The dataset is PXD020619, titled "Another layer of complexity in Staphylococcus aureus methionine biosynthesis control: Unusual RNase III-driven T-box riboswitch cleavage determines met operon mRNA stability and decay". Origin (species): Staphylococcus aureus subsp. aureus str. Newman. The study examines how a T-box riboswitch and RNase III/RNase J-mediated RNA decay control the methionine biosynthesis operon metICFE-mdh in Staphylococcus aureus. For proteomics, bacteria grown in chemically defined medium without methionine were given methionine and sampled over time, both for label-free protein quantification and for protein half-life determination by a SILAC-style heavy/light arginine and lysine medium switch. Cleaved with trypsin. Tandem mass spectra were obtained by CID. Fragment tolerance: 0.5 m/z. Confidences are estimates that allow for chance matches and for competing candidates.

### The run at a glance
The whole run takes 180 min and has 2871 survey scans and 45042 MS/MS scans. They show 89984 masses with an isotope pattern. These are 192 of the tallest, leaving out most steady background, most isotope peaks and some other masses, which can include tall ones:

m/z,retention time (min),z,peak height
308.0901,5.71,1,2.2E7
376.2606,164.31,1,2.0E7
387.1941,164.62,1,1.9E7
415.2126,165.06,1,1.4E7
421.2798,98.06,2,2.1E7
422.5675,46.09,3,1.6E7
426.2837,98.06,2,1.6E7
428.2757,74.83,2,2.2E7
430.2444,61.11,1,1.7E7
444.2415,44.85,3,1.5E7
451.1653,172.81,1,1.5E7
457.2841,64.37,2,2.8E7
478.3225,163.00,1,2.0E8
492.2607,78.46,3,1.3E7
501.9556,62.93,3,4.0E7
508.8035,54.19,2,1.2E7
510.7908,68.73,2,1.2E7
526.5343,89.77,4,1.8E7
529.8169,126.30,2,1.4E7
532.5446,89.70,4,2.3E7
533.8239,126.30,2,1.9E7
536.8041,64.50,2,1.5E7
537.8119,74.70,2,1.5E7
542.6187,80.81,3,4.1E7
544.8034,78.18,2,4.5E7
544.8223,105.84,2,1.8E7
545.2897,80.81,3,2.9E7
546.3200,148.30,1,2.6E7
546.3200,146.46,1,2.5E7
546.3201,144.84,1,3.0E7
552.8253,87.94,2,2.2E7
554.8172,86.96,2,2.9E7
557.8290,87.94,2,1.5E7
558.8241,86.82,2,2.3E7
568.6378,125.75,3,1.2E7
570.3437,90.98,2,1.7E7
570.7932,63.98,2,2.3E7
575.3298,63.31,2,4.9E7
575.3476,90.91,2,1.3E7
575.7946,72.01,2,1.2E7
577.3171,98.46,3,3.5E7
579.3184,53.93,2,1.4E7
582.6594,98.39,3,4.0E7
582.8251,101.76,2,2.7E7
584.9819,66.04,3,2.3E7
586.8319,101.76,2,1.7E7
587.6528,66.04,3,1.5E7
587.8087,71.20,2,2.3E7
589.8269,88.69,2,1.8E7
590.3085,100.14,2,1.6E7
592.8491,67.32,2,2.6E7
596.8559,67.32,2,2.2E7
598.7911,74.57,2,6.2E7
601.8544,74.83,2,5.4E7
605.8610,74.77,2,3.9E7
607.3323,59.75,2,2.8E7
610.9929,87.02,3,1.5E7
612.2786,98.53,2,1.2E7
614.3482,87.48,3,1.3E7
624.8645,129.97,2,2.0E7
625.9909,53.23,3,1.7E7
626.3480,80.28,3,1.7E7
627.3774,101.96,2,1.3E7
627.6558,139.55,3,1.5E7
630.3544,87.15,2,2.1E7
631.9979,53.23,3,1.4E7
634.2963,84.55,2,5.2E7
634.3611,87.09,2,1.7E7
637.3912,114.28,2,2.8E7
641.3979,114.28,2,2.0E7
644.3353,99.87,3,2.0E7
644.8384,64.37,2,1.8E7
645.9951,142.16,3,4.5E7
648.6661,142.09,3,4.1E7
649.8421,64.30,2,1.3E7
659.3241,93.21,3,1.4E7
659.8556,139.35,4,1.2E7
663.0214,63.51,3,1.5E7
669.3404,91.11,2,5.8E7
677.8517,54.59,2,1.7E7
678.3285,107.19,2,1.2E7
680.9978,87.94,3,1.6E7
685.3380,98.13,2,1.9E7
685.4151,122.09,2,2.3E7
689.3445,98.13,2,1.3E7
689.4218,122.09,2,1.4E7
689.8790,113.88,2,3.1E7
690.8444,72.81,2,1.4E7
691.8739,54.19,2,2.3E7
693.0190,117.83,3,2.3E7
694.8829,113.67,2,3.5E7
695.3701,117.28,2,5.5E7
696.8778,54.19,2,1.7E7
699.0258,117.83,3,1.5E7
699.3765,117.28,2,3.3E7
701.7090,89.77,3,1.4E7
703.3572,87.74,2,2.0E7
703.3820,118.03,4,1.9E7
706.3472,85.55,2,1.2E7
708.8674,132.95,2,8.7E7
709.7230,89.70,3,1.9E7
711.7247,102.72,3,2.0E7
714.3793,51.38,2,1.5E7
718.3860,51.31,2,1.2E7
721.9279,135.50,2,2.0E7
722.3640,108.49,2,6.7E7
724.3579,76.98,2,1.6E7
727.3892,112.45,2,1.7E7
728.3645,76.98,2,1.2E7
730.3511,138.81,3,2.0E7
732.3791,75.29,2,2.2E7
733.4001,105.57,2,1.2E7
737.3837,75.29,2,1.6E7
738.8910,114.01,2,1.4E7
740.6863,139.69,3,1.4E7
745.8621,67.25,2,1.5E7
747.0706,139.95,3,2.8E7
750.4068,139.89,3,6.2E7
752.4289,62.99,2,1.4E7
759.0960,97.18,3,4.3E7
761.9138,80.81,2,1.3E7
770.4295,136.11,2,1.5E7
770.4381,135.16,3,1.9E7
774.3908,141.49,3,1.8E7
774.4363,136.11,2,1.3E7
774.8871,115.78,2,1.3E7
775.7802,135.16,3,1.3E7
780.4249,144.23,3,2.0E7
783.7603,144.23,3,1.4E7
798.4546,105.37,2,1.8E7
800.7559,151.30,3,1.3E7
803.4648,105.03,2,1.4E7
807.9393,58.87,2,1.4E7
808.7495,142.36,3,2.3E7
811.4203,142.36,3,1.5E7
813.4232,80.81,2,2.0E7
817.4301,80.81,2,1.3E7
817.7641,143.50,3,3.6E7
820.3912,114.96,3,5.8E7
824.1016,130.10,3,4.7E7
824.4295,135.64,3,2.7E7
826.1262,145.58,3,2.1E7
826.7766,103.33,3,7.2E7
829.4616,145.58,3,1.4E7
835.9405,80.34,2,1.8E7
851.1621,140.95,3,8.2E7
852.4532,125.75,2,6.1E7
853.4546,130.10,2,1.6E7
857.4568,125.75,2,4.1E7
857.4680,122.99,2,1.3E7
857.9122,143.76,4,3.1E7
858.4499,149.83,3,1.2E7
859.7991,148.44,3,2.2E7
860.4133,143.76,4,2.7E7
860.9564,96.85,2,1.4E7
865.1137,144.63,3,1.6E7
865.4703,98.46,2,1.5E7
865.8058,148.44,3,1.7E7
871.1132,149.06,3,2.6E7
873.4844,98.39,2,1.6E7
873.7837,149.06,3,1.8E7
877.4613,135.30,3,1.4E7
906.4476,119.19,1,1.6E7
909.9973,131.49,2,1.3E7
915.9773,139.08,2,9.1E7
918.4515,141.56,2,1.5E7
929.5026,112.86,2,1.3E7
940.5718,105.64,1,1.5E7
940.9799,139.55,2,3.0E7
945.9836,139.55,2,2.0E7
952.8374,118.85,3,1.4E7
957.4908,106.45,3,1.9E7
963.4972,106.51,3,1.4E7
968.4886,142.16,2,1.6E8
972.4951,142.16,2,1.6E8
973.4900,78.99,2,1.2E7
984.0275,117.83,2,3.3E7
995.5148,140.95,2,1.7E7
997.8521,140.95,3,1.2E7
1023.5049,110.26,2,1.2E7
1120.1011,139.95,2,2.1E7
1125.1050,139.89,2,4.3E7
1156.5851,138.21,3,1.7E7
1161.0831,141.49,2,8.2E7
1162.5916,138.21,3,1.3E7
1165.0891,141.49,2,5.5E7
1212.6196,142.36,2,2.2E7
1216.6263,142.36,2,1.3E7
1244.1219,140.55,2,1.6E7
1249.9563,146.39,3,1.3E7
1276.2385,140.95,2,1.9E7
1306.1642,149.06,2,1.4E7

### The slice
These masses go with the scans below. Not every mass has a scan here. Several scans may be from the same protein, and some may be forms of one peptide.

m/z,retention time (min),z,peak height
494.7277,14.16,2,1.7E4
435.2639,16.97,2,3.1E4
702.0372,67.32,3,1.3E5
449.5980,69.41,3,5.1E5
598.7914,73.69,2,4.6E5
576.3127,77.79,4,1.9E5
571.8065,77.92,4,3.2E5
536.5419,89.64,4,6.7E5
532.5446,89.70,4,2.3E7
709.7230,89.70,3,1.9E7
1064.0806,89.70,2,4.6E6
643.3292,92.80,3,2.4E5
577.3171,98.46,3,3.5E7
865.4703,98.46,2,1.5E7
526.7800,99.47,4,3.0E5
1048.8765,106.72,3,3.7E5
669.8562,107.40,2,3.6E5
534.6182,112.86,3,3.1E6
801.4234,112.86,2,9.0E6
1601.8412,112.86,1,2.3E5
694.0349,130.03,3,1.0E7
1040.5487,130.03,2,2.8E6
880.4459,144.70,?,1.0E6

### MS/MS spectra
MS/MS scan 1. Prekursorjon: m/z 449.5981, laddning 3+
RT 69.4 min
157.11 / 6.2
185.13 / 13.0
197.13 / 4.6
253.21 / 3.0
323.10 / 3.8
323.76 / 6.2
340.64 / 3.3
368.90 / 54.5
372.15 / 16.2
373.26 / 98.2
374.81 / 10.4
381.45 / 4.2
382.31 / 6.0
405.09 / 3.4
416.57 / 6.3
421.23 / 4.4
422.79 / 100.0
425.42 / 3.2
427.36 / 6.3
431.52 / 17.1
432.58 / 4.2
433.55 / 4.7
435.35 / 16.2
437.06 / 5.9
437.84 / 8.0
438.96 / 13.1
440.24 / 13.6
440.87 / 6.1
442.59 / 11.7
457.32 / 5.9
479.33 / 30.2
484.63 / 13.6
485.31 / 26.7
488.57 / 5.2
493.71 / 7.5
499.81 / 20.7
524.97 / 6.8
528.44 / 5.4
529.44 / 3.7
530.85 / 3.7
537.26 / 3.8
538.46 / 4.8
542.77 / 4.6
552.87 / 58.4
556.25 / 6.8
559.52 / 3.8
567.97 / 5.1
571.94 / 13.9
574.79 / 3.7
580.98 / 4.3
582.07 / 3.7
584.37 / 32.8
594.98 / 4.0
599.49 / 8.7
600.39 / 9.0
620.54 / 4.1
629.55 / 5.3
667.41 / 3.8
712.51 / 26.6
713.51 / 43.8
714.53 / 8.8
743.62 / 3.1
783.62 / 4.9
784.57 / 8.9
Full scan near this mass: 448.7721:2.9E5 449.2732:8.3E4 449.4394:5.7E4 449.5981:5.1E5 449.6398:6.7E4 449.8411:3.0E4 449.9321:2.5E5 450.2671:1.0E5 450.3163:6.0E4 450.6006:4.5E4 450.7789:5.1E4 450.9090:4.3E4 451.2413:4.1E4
First choice: unknown

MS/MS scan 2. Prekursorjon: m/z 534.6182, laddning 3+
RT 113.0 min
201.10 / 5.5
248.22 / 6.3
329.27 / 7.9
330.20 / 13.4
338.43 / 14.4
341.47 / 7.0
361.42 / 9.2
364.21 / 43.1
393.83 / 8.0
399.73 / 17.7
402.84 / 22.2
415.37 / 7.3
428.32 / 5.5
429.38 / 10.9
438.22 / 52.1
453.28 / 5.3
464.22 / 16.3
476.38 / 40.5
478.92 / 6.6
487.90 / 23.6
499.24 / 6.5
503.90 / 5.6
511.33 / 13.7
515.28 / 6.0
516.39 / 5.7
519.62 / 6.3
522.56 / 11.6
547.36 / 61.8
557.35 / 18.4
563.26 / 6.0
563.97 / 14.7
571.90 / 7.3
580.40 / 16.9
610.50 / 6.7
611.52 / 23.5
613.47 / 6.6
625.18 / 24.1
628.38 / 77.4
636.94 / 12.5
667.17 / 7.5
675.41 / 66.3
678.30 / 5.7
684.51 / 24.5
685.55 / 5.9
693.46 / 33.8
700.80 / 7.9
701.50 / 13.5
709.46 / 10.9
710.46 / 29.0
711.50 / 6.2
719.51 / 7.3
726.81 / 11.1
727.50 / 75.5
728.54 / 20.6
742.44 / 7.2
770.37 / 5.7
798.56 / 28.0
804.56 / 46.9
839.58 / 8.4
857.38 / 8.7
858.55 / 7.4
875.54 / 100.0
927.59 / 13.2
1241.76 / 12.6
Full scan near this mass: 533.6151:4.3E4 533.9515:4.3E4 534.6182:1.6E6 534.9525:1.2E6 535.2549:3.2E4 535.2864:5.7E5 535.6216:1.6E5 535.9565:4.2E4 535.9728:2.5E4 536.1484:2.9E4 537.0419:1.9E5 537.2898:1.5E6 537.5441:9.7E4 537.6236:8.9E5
First choice: TDLINAVAEQADLTK
Confidence in the match: 99%
Alternative assignments: none
What each peak is: 875.54: y8 | 628.38: b6 | 727.50: b7 | 675.41: y6 | 547.36: y5 | 438.22: y8++ | 804.56: y7 | 364.21: b7++ | 476.38: y4 | 693.46: y13++ | 710.46: b7-NH3 | 798.56: b8 | 684.51: y13-H2O++ | 487.90: y9++ | 402.84: y7++ | 557.35: b5 | 399.73: b8++ | 580.40: y11++ | 464.22: b9++ | 563.97: b11++ | 338.43: y6++ | 330.20: b3 | 927.59: b9 | 1241.76: b12 | 636.94: y12++ | 429.38: y8-H2O++ | 709.46: b7-H2O | 361.42: y3 | 393.83: y7-H2O++ | 719.51: b14-H2O++ | 415.37: a4 | 610.50: b6-H2O | 478.92: y9-H2O++ | 248.22: y2 | 711.50: b7-NH3 iso1

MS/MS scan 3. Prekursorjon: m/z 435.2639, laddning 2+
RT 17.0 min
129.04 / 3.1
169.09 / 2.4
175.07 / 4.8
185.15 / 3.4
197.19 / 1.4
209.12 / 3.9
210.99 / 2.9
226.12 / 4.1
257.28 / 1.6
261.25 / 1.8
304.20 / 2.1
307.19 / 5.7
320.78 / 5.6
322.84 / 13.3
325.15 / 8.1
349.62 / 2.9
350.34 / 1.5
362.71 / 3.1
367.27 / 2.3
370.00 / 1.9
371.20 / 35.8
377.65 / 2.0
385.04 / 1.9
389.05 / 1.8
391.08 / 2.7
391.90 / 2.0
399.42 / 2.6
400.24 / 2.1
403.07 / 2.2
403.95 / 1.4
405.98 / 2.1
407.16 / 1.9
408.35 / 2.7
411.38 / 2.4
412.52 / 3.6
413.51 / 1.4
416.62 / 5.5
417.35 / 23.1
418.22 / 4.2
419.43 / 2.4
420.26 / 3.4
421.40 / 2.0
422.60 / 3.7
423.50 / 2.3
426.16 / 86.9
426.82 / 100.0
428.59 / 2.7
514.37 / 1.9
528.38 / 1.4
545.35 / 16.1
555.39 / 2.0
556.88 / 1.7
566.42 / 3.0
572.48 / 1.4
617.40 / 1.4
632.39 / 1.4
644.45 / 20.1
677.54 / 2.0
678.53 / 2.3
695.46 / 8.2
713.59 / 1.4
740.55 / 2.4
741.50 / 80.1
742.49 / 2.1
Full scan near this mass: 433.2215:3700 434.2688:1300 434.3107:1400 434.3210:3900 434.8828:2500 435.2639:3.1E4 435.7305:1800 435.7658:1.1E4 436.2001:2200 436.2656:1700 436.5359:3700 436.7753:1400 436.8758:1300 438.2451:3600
First choice: KPVQIER
Confidence in the match: 99%
Alternative assignments: none
What each peak is: 426.16: parent-H2O++ | 741.50: y6 | 371.20: y6++ | 417.35: y3 | 644.45: y5 | 545.35: y4 | 322.84: y5++ | 695.46: b6 | 325.15: b3 | 307.19: b3-H2O | 175.07: y1 | 418.22: y3 iso1 | 226.12: b2 | 209.12: b2-NH3 | 566.42: b5 | 742.49: y6 iso1 | 304.20: y2

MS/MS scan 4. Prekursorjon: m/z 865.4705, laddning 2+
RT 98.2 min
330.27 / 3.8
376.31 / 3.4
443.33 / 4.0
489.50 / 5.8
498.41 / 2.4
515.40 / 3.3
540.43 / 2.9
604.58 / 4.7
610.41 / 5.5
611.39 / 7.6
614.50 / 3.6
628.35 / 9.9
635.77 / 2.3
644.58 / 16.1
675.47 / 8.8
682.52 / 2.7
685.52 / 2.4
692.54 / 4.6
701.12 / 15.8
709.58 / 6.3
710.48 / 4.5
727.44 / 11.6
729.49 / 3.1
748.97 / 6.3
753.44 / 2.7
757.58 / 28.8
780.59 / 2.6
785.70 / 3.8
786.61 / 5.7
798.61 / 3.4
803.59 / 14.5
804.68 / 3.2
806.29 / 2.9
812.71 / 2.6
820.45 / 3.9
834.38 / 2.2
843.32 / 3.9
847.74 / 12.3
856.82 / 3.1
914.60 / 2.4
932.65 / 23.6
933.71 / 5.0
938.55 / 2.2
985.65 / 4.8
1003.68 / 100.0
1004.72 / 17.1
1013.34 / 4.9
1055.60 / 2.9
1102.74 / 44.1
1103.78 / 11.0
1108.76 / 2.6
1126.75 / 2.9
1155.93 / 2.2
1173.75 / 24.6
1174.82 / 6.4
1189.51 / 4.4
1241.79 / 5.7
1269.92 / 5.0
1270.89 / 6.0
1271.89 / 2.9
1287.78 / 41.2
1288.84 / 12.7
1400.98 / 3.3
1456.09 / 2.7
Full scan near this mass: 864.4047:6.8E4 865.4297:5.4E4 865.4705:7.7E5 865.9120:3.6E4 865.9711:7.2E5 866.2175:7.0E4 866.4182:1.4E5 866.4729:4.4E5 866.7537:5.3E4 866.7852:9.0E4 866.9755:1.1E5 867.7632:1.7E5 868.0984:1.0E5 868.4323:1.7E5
Compared with scan 2, this peptide measures about 128.09 Da heavier. The peaks in common include that scan's b3, b6, b7, b8 and b12. Moved by the same mass: that scan's b9 to 1055.60 (b10 here), y2 to 376.31 (y3 here), y3 to 489.50 (y4 here), y4 to 604.58 (y5 here), y5 to 675.47 (y6 here).
First choice: TDLINAVAEQADLTKK
Confidence in the match: 99%
Alternative assignments: none
What each peak is: 1003.68: y9 | 1102.74: y10 | 1287.78: y12 | 757.58: y14++ | 1173.75: y11 | 932.65: y8 | 1004.72: y9 iso1 | 644.58: y12++ | 701.12: y13++ | 803.59: y7 | 1288.84: y12 iso1 | 727.44: b7 | 1103.78: y10 iso1 | 628.35: b6 | 675.47: y6 | 611.39: b6-NH3 | 1174.82: y11 iso1 | 709.58: b7-H2O | 489.50: y4 | 786.61: y7-NH3 | 1241.79: b12 | 610.41: b6-H2O | 933.71: y8 iso1 | 985.65: y9-H2O | 604.58: y5 | 443.33: b4 | 330.27: b3 | 798.61: b8 | 376.31: y3 | 1400.98: y13 | 804.68: y7 iso1 | 540.43: b5-NH3 | 1055.60: b10 | 1126.75: b11 | 780.59: b8-H2O | 1108.76: b11-H2O | 914.60: y8-H2O

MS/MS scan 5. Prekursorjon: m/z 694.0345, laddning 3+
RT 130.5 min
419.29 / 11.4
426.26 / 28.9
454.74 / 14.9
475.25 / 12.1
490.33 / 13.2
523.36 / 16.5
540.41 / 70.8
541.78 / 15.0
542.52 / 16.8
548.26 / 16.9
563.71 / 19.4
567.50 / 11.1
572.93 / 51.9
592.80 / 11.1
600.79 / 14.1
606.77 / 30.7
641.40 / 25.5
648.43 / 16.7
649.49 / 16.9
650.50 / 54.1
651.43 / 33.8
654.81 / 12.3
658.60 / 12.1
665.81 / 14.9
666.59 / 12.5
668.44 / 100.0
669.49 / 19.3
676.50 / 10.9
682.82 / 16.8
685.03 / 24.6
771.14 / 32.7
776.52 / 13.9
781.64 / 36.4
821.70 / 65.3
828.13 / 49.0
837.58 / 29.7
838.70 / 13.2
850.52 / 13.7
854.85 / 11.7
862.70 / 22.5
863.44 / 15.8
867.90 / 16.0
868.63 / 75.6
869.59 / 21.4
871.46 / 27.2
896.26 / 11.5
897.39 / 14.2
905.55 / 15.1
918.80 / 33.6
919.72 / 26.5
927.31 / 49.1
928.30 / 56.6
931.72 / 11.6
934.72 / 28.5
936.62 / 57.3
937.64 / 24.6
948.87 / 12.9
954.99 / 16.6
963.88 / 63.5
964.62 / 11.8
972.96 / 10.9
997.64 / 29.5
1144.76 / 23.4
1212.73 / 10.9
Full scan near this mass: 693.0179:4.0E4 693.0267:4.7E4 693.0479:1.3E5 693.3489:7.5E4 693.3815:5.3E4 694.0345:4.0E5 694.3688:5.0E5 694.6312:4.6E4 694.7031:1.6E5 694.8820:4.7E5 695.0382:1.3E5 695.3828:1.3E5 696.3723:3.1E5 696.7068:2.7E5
First choice: K(+8)EAGSAVDAVFESIQNSLAK(+8)
Confidence in the match: 99%
Alternative assignments: none
What each peak is: 668.44: y6 | 868.63: y8 | 540.41: y5 | 963.88: b19++ | 936.62: b10 | 928.30: b18++ | 650.50: b13++ | 572.93: y10++ | 828.13: b16++ | 781.64: y7 | 771.14: b15++ | 606.77: b12++ | 837.58: b9 | 997.64: y9 | 426.26: y4 | 871.46: b17++ | 641.40: b13-H2O++ | 937.64: b10 iso1 | 1144.76: y10 | 862.70: b17-H2O++ | 869.59: y8 iso1 | 669.49: y6 iso1 | 542.52: b11++ | 523.36: y5-NH3 | 838.70: b9 iso1 | 419.29: b9++ | 1212.73: b12

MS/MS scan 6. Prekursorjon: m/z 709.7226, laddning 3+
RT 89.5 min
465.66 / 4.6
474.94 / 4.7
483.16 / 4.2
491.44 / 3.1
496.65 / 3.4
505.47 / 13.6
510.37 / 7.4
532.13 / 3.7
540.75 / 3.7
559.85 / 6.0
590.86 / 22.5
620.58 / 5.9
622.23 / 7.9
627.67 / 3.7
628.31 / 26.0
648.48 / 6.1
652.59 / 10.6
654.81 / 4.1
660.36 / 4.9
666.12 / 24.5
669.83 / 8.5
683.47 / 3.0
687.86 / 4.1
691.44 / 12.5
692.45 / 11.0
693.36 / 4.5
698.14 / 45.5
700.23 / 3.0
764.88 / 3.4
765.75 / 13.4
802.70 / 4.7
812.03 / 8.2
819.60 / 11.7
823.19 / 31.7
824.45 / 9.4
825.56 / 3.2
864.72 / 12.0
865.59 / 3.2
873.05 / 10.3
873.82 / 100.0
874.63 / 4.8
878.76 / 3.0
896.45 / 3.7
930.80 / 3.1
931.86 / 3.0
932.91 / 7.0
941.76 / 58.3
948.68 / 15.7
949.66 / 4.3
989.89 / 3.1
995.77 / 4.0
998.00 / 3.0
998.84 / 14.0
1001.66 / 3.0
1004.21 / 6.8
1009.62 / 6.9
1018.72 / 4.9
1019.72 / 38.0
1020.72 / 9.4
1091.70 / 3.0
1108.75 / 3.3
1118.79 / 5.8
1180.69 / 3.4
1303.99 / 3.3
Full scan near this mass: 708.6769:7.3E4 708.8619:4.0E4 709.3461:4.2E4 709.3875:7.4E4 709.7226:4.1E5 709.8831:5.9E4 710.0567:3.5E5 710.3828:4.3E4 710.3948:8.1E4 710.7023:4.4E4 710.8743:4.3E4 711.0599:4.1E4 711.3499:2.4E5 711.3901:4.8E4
First choice: MNK(+8)TDLINAVAEQADLTK(+8)K(+8)
Confidence in the match: 99%
Alternative assignments: none
What each peak is: 873.82: y16++ | 941.76: y17++ | 1019.72: y9 | 823.19: y15++ | 628.31: y17+++ | 666.12: y18+++ | 948.68: y8 | 998.84: y18++ | 505.47: y4 or b9++ | 765.75: y14++ | 691.44: y6 | 864.72: y16-H2O++ | 819.60: y7 | 652.59: y12++ | 1020.72: y9 iso1 | 824.45: b7 | 812.03: b15++ | 510.37: y9++ | 1009.62: b9 | 620.58: y5 | 1118.79: y10 | 949.66: y8 iso1 | 1108.75: b10 | 1303.99: y12 | 825.56: b7 iso1

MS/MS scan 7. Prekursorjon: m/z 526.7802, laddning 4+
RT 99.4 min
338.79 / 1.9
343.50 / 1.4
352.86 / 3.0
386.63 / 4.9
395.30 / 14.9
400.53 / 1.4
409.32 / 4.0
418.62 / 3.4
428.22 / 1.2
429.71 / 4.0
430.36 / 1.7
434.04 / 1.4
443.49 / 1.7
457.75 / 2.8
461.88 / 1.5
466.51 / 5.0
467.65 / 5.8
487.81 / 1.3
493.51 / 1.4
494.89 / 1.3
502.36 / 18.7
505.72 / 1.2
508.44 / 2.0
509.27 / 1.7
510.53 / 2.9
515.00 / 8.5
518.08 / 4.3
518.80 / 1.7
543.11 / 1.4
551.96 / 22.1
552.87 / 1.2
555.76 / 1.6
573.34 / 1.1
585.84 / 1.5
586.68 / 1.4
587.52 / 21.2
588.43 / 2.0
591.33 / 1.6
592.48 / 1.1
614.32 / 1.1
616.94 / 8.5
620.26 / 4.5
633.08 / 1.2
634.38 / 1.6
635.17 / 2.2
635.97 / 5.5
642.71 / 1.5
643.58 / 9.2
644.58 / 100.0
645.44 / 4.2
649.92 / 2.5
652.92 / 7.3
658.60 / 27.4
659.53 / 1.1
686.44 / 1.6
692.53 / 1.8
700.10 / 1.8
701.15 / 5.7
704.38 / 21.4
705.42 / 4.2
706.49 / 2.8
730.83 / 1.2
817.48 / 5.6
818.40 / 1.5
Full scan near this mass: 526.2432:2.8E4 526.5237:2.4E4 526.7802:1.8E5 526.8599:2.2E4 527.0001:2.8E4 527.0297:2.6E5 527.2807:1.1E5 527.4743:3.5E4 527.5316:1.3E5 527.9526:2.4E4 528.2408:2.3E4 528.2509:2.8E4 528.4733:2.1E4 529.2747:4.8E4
Against scan 4, the neutral mass is about 374.17 Da heavier. Recurring here: scan 4's y12++ and y13++. Shifted by that mass: that scan's b3 to 704.38 (b6 here), b4 to 817.48 (b7 here).
First choice: MN(deam)KTDLINAVAEQADLTKK
Confidence in the match: 90%
Alternative assignments: none
What each peak is: 644.58: y12++ | 658.60: y18+++ | 551.96: y10++ | 704.38: b6 | 587.52: y11++ | 701.15: y13++ | 817.48: b7 | 705.42: b6 iso1 | 409.32: b7++ | 352.86: b6++ | 818.40: b7 iso1

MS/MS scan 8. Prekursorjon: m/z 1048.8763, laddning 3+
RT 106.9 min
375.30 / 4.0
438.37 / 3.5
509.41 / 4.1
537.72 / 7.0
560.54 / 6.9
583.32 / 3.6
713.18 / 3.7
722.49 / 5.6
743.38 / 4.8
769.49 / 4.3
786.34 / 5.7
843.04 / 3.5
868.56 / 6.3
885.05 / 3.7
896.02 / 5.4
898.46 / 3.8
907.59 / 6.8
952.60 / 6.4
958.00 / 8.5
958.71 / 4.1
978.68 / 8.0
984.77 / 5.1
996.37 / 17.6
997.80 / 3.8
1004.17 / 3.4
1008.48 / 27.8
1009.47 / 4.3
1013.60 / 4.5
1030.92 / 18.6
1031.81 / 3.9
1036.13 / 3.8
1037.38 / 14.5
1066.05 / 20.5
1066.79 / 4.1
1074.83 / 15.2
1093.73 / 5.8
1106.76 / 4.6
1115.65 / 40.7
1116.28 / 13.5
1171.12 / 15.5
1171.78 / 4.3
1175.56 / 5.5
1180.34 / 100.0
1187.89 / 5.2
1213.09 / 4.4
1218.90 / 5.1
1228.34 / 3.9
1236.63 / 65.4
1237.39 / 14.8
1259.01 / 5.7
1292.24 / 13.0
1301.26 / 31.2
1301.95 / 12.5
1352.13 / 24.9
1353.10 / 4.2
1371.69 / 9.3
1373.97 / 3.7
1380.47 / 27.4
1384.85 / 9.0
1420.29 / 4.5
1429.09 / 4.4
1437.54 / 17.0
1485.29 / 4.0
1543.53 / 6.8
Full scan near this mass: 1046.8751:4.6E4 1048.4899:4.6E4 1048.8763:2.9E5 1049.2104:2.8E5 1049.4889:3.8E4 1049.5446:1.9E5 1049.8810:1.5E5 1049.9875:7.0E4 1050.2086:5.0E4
First choice: ASLNGTELEVDTTEIQNAALPNNK(+8)VESLR(+10)
Confidence in the match: 99%
Alternative assignments: none
What each peak is: 1180.34: y21++ | 1236.63: y22++ | 1115.65: y20++ | 1301.26: y23++ | 1008.48: y18++ | 1380.47: y25++ | 1352.13: y24++ | 1066.05: y19++ | 996.37: y27+++ or b10-H2O | 1437.54: y26++ | 1171.12: y21-H2O++ | 1074.83: y9 | 1292.24: y23-H2O++ | 958.00: y17++ | 907.59: y16++ | 375.30: y6++ | 1036.13: b20++

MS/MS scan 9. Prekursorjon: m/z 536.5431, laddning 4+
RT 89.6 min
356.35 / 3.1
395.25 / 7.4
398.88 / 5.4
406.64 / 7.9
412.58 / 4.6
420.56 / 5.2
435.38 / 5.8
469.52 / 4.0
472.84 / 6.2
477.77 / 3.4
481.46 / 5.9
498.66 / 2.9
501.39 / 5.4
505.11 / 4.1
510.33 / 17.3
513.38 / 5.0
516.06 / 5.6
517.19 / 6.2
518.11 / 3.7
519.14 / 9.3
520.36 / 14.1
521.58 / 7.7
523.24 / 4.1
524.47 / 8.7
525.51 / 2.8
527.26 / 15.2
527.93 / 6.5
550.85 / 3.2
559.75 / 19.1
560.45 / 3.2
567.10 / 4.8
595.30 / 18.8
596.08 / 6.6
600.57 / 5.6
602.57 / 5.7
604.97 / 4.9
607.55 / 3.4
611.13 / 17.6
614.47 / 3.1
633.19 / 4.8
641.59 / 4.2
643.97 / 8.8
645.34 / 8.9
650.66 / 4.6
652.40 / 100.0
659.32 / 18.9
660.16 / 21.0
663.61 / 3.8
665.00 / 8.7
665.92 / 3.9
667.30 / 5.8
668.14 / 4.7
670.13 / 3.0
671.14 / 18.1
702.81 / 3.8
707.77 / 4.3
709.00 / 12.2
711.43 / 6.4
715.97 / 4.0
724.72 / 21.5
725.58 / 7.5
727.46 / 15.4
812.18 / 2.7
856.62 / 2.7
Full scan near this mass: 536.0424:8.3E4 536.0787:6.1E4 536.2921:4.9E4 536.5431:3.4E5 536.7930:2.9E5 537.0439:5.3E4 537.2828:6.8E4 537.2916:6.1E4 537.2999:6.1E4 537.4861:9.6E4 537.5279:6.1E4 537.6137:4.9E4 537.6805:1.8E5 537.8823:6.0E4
First choice: M(ox)NK(+8)TDLINAVAEQADLTK(+8)K(+8)
Confidence in the match: 99%
Alternative assignments: none
What each peak is: 652.40: y12++ | 559.75: y10++ | 595.30: y11++ | 510.33: y9++ | 709.00: y13++

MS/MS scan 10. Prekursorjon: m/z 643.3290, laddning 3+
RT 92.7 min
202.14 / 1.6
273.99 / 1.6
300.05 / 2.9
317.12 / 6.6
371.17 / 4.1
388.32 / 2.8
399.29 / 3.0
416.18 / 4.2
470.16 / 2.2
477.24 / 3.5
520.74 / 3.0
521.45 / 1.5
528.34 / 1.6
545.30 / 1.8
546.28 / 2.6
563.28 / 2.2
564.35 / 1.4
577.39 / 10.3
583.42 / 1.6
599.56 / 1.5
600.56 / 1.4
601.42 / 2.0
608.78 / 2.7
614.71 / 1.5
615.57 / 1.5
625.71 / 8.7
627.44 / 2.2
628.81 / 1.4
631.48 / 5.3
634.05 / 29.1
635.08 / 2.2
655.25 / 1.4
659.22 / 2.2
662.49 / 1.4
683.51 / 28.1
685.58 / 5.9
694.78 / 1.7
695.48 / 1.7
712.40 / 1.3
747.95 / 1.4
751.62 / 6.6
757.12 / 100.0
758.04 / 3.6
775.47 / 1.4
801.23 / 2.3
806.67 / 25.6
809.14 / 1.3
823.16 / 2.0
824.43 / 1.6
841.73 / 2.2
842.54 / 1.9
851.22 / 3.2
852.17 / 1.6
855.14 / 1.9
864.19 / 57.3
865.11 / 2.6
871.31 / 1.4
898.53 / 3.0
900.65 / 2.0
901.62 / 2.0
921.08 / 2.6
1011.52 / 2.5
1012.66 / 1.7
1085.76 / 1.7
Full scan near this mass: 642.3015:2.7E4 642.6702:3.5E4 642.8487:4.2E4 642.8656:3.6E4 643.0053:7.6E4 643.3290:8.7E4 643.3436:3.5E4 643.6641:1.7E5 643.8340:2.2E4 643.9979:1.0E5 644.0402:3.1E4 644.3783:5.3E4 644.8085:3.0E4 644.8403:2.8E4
First choice: SNDVFVIISGSGSTEHLR(+10)
Confidence in the match: 99%
Alternative assignments: none
What each peak is: 757.12: y14++ | 864.19: y16++ | 634.05: y12++ | 683.51: y13++ | 806.67: y15++ | 577.39: y11++ | 625.71: y12-NH3++ | 317.12: b3 | 416.18: b4 | 477.24: y9++ | 520.74: y10++ | 300.05: b3-NH3 | 921.08: y17++ | 563.28: b5

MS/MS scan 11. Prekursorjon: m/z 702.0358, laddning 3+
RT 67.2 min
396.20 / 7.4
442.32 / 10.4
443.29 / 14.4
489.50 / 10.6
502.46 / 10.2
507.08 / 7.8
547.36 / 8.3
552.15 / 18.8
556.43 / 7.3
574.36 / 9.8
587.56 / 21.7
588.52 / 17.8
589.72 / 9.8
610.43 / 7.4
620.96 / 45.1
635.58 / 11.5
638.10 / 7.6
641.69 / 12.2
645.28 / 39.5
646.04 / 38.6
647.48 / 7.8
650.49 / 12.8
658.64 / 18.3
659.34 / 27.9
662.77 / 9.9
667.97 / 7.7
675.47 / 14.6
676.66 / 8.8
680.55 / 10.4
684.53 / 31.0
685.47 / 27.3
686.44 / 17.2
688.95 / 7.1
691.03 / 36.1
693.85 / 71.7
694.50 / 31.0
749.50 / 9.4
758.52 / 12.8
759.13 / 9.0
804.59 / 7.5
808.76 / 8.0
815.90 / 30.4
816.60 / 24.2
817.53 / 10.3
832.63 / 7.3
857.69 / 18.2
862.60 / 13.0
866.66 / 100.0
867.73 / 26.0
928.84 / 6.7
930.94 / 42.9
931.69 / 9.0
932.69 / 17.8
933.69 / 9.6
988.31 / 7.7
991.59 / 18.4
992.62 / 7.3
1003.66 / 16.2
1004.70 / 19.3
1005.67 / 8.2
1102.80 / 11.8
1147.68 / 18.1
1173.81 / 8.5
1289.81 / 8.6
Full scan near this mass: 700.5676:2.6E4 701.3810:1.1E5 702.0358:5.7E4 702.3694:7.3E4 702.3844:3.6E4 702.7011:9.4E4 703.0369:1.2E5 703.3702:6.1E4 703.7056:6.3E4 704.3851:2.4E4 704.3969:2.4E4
Compared with scan 4, the neutral mass is about 374.16 Da heavier. The peaks in common include that scan's y4, y6, y8, y9, y10 and y11.
First choice: MNKTDLIN(deam)AVAEQADLTKK
Confidence in the match: 75%
Alternative assignments: MN(deam)KTDLINAVAEQADLTKK, probability 5%; MNKTDLINAVAEQ(deam)ADLTKK, probability 5%
Localization is not certain.
What each peak is for the leading candidate: 645.28: y12++ | 815.90: y15++ | 816.60: b7 | 552.15: y10++ | 658.64: y18+++ or y6-NH3 | 932.69: y8 | 1003.66: y9 | 675.47: y6 | 1102.80: y10 | 489.50: y4 | 817.53: b7 iso1 | 933.69: y8 iso1 | 1173.81: y11 | 808.76: b15++

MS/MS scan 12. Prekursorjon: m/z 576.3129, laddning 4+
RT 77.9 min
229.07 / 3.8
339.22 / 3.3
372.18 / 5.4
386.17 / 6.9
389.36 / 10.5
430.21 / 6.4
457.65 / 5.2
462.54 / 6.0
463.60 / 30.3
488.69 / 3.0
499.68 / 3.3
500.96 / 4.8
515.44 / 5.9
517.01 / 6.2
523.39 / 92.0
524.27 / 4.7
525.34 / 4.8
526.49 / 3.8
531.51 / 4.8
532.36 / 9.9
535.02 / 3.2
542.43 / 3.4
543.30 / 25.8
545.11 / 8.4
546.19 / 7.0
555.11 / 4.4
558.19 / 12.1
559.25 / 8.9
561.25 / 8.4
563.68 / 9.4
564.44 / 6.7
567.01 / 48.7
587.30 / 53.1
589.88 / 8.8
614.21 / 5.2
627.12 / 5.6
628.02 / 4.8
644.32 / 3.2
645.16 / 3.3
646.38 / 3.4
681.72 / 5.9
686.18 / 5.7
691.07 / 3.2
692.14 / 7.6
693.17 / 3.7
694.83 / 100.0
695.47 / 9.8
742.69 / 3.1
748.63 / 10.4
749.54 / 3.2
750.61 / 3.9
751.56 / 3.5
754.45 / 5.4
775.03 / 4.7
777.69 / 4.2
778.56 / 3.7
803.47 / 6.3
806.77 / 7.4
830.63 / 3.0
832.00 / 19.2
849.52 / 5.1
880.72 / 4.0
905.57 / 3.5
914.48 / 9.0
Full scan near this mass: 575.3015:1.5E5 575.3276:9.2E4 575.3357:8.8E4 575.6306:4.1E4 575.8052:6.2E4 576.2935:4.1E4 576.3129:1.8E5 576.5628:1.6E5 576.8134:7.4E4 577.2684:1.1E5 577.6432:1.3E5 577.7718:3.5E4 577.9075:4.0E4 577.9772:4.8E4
First choice: C(cam)VIGLPGGC(cam)PLGPR(+10)PIDQHIK(+8)
Confidence in the match: 99%
Alternative assignments: none
What each peak is: 694.83: y12++ | 587.30: y16+++ | 463.60: y12+++ | 543.30: b5 | 832.00: y15++ | 914.48: b9 | 589.88: y10++ | 561.25: y9++ | 430.21: b4 | 803.47: y14++ | 754.45: b8 | 525.34: b5-H2O | 775.03: y13++ | 646.38: y11++

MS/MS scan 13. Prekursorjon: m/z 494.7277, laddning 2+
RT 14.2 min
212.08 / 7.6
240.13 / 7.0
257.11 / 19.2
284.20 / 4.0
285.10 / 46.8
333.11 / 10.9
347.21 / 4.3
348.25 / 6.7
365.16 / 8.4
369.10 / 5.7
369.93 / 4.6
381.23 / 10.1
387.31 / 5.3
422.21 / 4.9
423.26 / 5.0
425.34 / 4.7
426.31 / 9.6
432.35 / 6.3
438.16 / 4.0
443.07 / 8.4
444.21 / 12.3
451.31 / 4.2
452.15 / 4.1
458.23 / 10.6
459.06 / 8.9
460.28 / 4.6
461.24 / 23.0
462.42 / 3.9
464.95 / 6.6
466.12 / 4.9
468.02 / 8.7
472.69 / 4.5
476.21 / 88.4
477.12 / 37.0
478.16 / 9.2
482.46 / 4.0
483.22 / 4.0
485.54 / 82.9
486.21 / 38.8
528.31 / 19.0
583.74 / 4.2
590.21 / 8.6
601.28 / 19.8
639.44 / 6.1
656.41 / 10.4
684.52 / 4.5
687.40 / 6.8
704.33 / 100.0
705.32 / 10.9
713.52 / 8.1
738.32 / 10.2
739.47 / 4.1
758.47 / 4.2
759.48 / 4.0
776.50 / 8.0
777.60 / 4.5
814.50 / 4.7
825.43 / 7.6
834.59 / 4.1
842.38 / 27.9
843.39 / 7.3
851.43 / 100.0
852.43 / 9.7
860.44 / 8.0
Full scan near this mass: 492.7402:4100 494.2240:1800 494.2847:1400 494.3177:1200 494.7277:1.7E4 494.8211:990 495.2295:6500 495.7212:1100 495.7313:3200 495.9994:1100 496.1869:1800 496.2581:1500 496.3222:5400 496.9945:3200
First choice: HFNEQGEK
Confidence in the match: 99%
Alternative assignments: none
What each peak is: 704.33: y6 | 851.43: y7 | 485.54: parent-H2O++ | 285.10: b2 | 842.38: b7 | 461.24: y4 | 257.11: a2 | 528.31: b4 | 444.21: y4-NH3 | 705.32: y6 iso1 | 333.11: y3 | 656.41: b5 | 381.23: b3-H2O | 852.43: y7 iso1 | 426.31: y7++ | 590.21: y5 | 843.39: b7 iso1 | 462.42: y4 iso1

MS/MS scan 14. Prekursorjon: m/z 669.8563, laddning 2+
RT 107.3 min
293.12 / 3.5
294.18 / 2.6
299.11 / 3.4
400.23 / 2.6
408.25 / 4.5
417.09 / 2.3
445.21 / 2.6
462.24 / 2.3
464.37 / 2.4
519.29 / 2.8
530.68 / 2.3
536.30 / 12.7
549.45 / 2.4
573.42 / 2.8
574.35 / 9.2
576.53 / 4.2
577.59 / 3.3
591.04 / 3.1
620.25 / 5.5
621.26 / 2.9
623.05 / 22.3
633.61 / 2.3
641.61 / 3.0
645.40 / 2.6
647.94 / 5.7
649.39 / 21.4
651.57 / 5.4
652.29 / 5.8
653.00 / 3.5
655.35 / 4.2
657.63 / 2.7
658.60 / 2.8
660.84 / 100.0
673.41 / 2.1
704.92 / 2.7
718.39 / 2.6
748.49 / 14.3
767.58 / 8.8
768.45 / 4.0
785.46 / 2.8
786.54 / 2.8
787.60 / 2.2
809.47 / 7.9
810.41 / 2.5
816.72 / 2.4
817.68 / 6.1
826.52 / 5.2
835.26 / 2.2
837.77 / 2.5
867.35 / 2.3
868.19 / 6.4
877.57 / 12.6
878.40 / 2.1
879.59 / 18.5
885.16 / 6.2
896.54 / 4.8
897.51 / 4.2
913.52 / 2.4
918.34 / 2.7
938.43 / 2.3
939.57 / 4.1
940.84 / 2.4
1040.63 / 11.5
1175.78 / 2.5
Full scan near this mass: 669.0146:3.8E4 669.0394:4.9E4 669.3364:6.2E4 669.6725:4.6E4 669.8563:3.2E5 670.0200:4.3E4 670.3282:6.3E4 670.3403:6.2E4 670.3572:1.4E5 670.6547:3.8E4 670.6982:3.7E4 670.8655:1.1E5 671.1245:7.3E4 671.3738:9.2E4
First choice: QGLYEVIQNFK
Confidence in the match: 99%
Alternative assignments: none
What each peak is: 660.84: parent-H2O++ | 649.39: y5 | 748.49: y6 | 536.30: y4 | 877.57: y7 | 1040.63: y8 | 574.35: b5-NH3 | 408.25: y3 | 299.11: b3 | 519.29: y4-NH3 | 785.46: b7-H2O | 294.18: y2 | 445.21: b4-NH3 | 913.52: b8-H2O | 462.24: b4 | 878.40: y7 iso1 | 673.41: b6-NH3

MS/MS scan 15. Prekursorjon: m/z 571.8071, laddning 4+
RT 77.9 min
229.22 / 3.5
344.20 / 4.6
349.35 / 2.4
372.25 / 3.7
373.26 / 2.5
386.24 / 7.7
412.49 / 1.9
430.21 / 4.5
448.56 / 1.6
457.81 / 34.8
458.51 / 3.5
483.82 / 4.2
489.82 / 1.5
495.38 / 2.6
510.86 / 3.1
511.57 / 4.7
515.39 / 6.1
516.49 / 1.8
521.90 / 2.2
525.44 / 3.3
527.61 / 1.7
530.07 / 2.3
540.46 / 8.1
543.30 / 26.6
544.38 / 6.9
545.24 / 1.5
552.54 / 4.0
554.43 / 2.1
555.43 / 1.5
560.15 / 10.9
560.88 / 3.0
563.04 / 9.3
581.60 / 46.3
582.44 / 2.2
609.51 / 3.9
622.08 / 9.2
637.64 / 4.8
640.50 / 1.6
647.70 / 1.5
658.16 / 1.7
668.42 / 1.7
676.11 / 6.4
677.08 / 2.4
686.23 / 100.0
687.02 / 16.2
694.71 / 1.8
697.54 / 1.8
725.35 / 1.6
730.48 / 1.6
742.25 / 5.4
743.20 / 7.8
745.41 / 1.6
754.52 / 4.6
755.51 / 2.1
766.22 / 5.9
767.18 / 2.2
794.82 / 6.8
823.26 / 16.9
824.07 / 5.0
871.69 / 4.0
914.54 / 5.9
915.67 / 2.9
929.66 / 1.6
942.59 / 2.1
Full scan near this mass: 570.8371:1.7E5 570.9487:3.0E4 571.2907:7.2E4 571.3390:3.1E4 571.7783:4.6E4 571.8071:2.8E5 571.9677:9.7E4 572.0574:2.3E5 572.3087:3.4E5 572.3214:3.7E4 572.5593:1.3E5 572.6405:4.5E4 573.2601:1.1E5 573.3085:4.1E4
Relative to scan 12, this peptide measures about 18.02 Da lighter. Recurring here: that scan's b4, b5, b8 and b9. Moved by the same mass, divided by the ion's charge: scan 12's y11++ to 637.64, y12++ to 686.23.
First choice: C(cam)VIGLPGGC(cam)PLGPRPIDQHIK
Confidence in the match: 99%
Alternative assignments: none
What each peak is: 686.23: y12++ | 457.81: y12+++ or b9++ | 543.30: b5 | 823.26: y15++ or b16++ | 563.04: b11++ | 544.38: b5 iso1 | 914.54: b9 | 637.64: y11++ | 754.52: b8 | 430.21: b4 | 915.67: b9 iso1 | 755.51: b8 iso1

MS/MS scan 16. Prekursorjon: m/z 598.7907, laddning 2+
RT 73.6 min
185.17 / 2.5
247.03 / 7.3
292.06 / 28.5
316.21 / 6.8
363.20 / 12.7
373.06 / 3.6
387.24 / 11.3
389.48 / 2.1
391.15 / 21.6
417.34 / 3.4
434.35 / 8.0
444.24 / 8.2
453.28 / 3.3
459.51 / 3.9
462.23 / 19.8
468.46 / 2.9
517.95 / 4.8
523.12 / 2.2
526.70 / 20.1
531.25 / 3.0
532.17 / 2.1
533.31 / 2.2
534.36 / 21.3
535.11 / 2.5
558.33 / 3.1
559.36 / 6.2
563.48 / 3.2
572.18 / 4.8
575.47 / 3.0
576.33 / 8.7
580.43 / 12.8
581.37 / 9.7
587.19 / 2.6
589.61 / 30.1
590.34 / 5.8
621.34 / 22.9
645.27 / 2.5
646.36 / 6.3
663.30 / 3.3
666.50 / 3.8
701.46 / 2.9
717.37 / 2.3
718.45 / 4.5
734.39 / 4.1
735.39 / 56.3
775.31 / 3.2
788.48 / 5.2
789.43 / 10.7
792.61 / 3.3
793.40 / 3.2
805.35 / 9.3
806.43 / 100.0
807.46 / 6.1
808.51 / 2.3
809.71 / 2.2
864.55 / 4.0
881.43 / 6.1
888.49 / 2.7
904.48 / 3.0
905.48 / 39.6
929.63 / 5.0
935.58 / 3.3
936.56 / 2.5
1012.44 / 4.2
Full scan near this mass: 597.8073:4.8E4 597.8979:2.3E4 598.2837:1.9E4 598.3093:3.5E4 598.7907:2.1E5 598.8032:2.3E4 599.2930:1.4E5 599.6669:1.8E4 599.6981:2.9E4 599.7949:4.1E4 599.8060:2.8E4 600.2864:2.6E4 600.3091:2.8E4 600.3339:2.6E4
First choice: SGFVANSFAMR(+10)
Confidence in the match: 99%
Alternative assignments: none
What each peak is: 806.43: y7 | 735.39: y6 | 905.48: y8 | 589.61: parent-H2O++ | 292.06: b3 | 621.34: y5 | 391.15: b4 | 534.36: y4 | 526.70: y9++ | 462.23: b5 | 363.20: a4 | 387.24: y3 | 789.43: y7-NH3 | 576.33: b6 | 444.24: b5-H2O | 316.21: y2 | 646.36: b7-NH3 | 559.36: b6-NH3 | 881.43: b9 | 807.46: y7 iso1 | 788.48: y7-H2O | 718.45: y6-NH3 | 1012.44: b10 | 663.30: b7 | 453.28: y8++ | 558.33: b6-H2O | 888.49: y8-NH3 | 185.17: y1 | 645.27: b7-H2O | 717.37: y6-H2O

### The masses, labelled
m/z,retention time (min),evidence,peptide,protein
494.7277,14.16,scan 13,HFNEQGEK,Uncharacterized protein (A0A0H3K974)
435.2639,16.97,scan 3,KPVQIER,bsaA
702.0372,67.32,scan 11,MNKTDLIN(deam)AVAEQADLTKK (site uncertain),hup
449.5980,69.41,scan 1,unknown,-
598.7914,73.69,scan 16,SGFVANSFAMR(+10),Uncharacterized protein (A0A0H3KB62)
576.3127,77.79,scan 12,C(cam)VIGLPGGC(cam)PLGPR(+10)PIDQHIK(+8),murA2
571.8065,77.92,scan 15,C(cam)VIGLPGGC(cam)PLGPRPIDQHIK,murA2
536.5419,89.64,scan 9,M(ox)NK(+8)TDLINAVAEQADLTK(+8)K(+8),hup
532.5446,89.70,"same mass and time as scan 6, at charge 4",MNK(+8)TDLINAVAEQADLTK(+8)K(+8),hup
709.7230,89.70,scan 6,MNK(+8)TDLINAVAEQADLTK(+8)K(+8),hup
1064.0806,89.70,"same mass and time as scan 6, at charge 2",MNK(+8)TDLINAVAEQADLTK(+8)K(+8),hup
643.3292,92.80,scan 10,SNDVFVIISGSGSTEHLR(+10),Uncharacterized protein (A0A0H3KB62)
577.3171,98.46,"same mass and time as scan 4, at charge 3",TDLINAVAEQADLTKK,hup
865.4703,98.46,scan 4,TDLINAVAEQADLTKK,hup
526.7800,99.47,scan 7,MN(deam)KTDLINAVAEQADLTKK,hup
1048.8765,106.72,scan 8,ASLNGTELEVDTTEIQNAALPNNK(+8)VESLR(+10),murA2
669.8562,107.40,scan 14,QGLYEVIQNFK,Uncharacterized protein (A0A0H3K974)
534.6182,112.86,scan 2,TDLINAVAEQADLTK,hup
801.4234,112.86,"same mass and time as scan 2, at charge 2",TDLINAVAEQADLTK,hup
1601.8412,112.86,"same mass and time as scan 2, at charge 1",TDLINAVAEQADLTK,hup
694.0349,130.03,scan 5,K(+8)EAGSAVDAVFESIQNSLAK(+8),hup
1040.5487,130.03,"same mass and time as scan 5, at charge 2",K(+8)EAGSAVDAVFESIQNSLAK(+8),hup
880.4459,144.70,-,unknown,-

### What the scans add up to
- Scans 2, 4, 5, 6, 7, 9 and 11: 4 peptides of DNA-binding protein HU (hup, Q99U17). These scans cover residues 1-38 of its 90 residues.
- Scans 8, 12 and 15: 2 peptides of UDP-N-acetylglucosamine 1-carboxyvinyltransferase 2 (murA2, P65456). These scans cover residues 66-94 and 110-130 of its 419 residues.
- Scans 10 and 16: 2 peptides of Uncharacterized protein (NWMN_0534, A0A0H3KB62). These scans cover residues 47-57 and 78-95 of its 182 residues.
- Scans 13 and 14: 2 peptides of Uncharacterized protein (NWMN_1736, A0A0H3K974). These scans cover residues 219-226 and 263-273 of its 398 residues.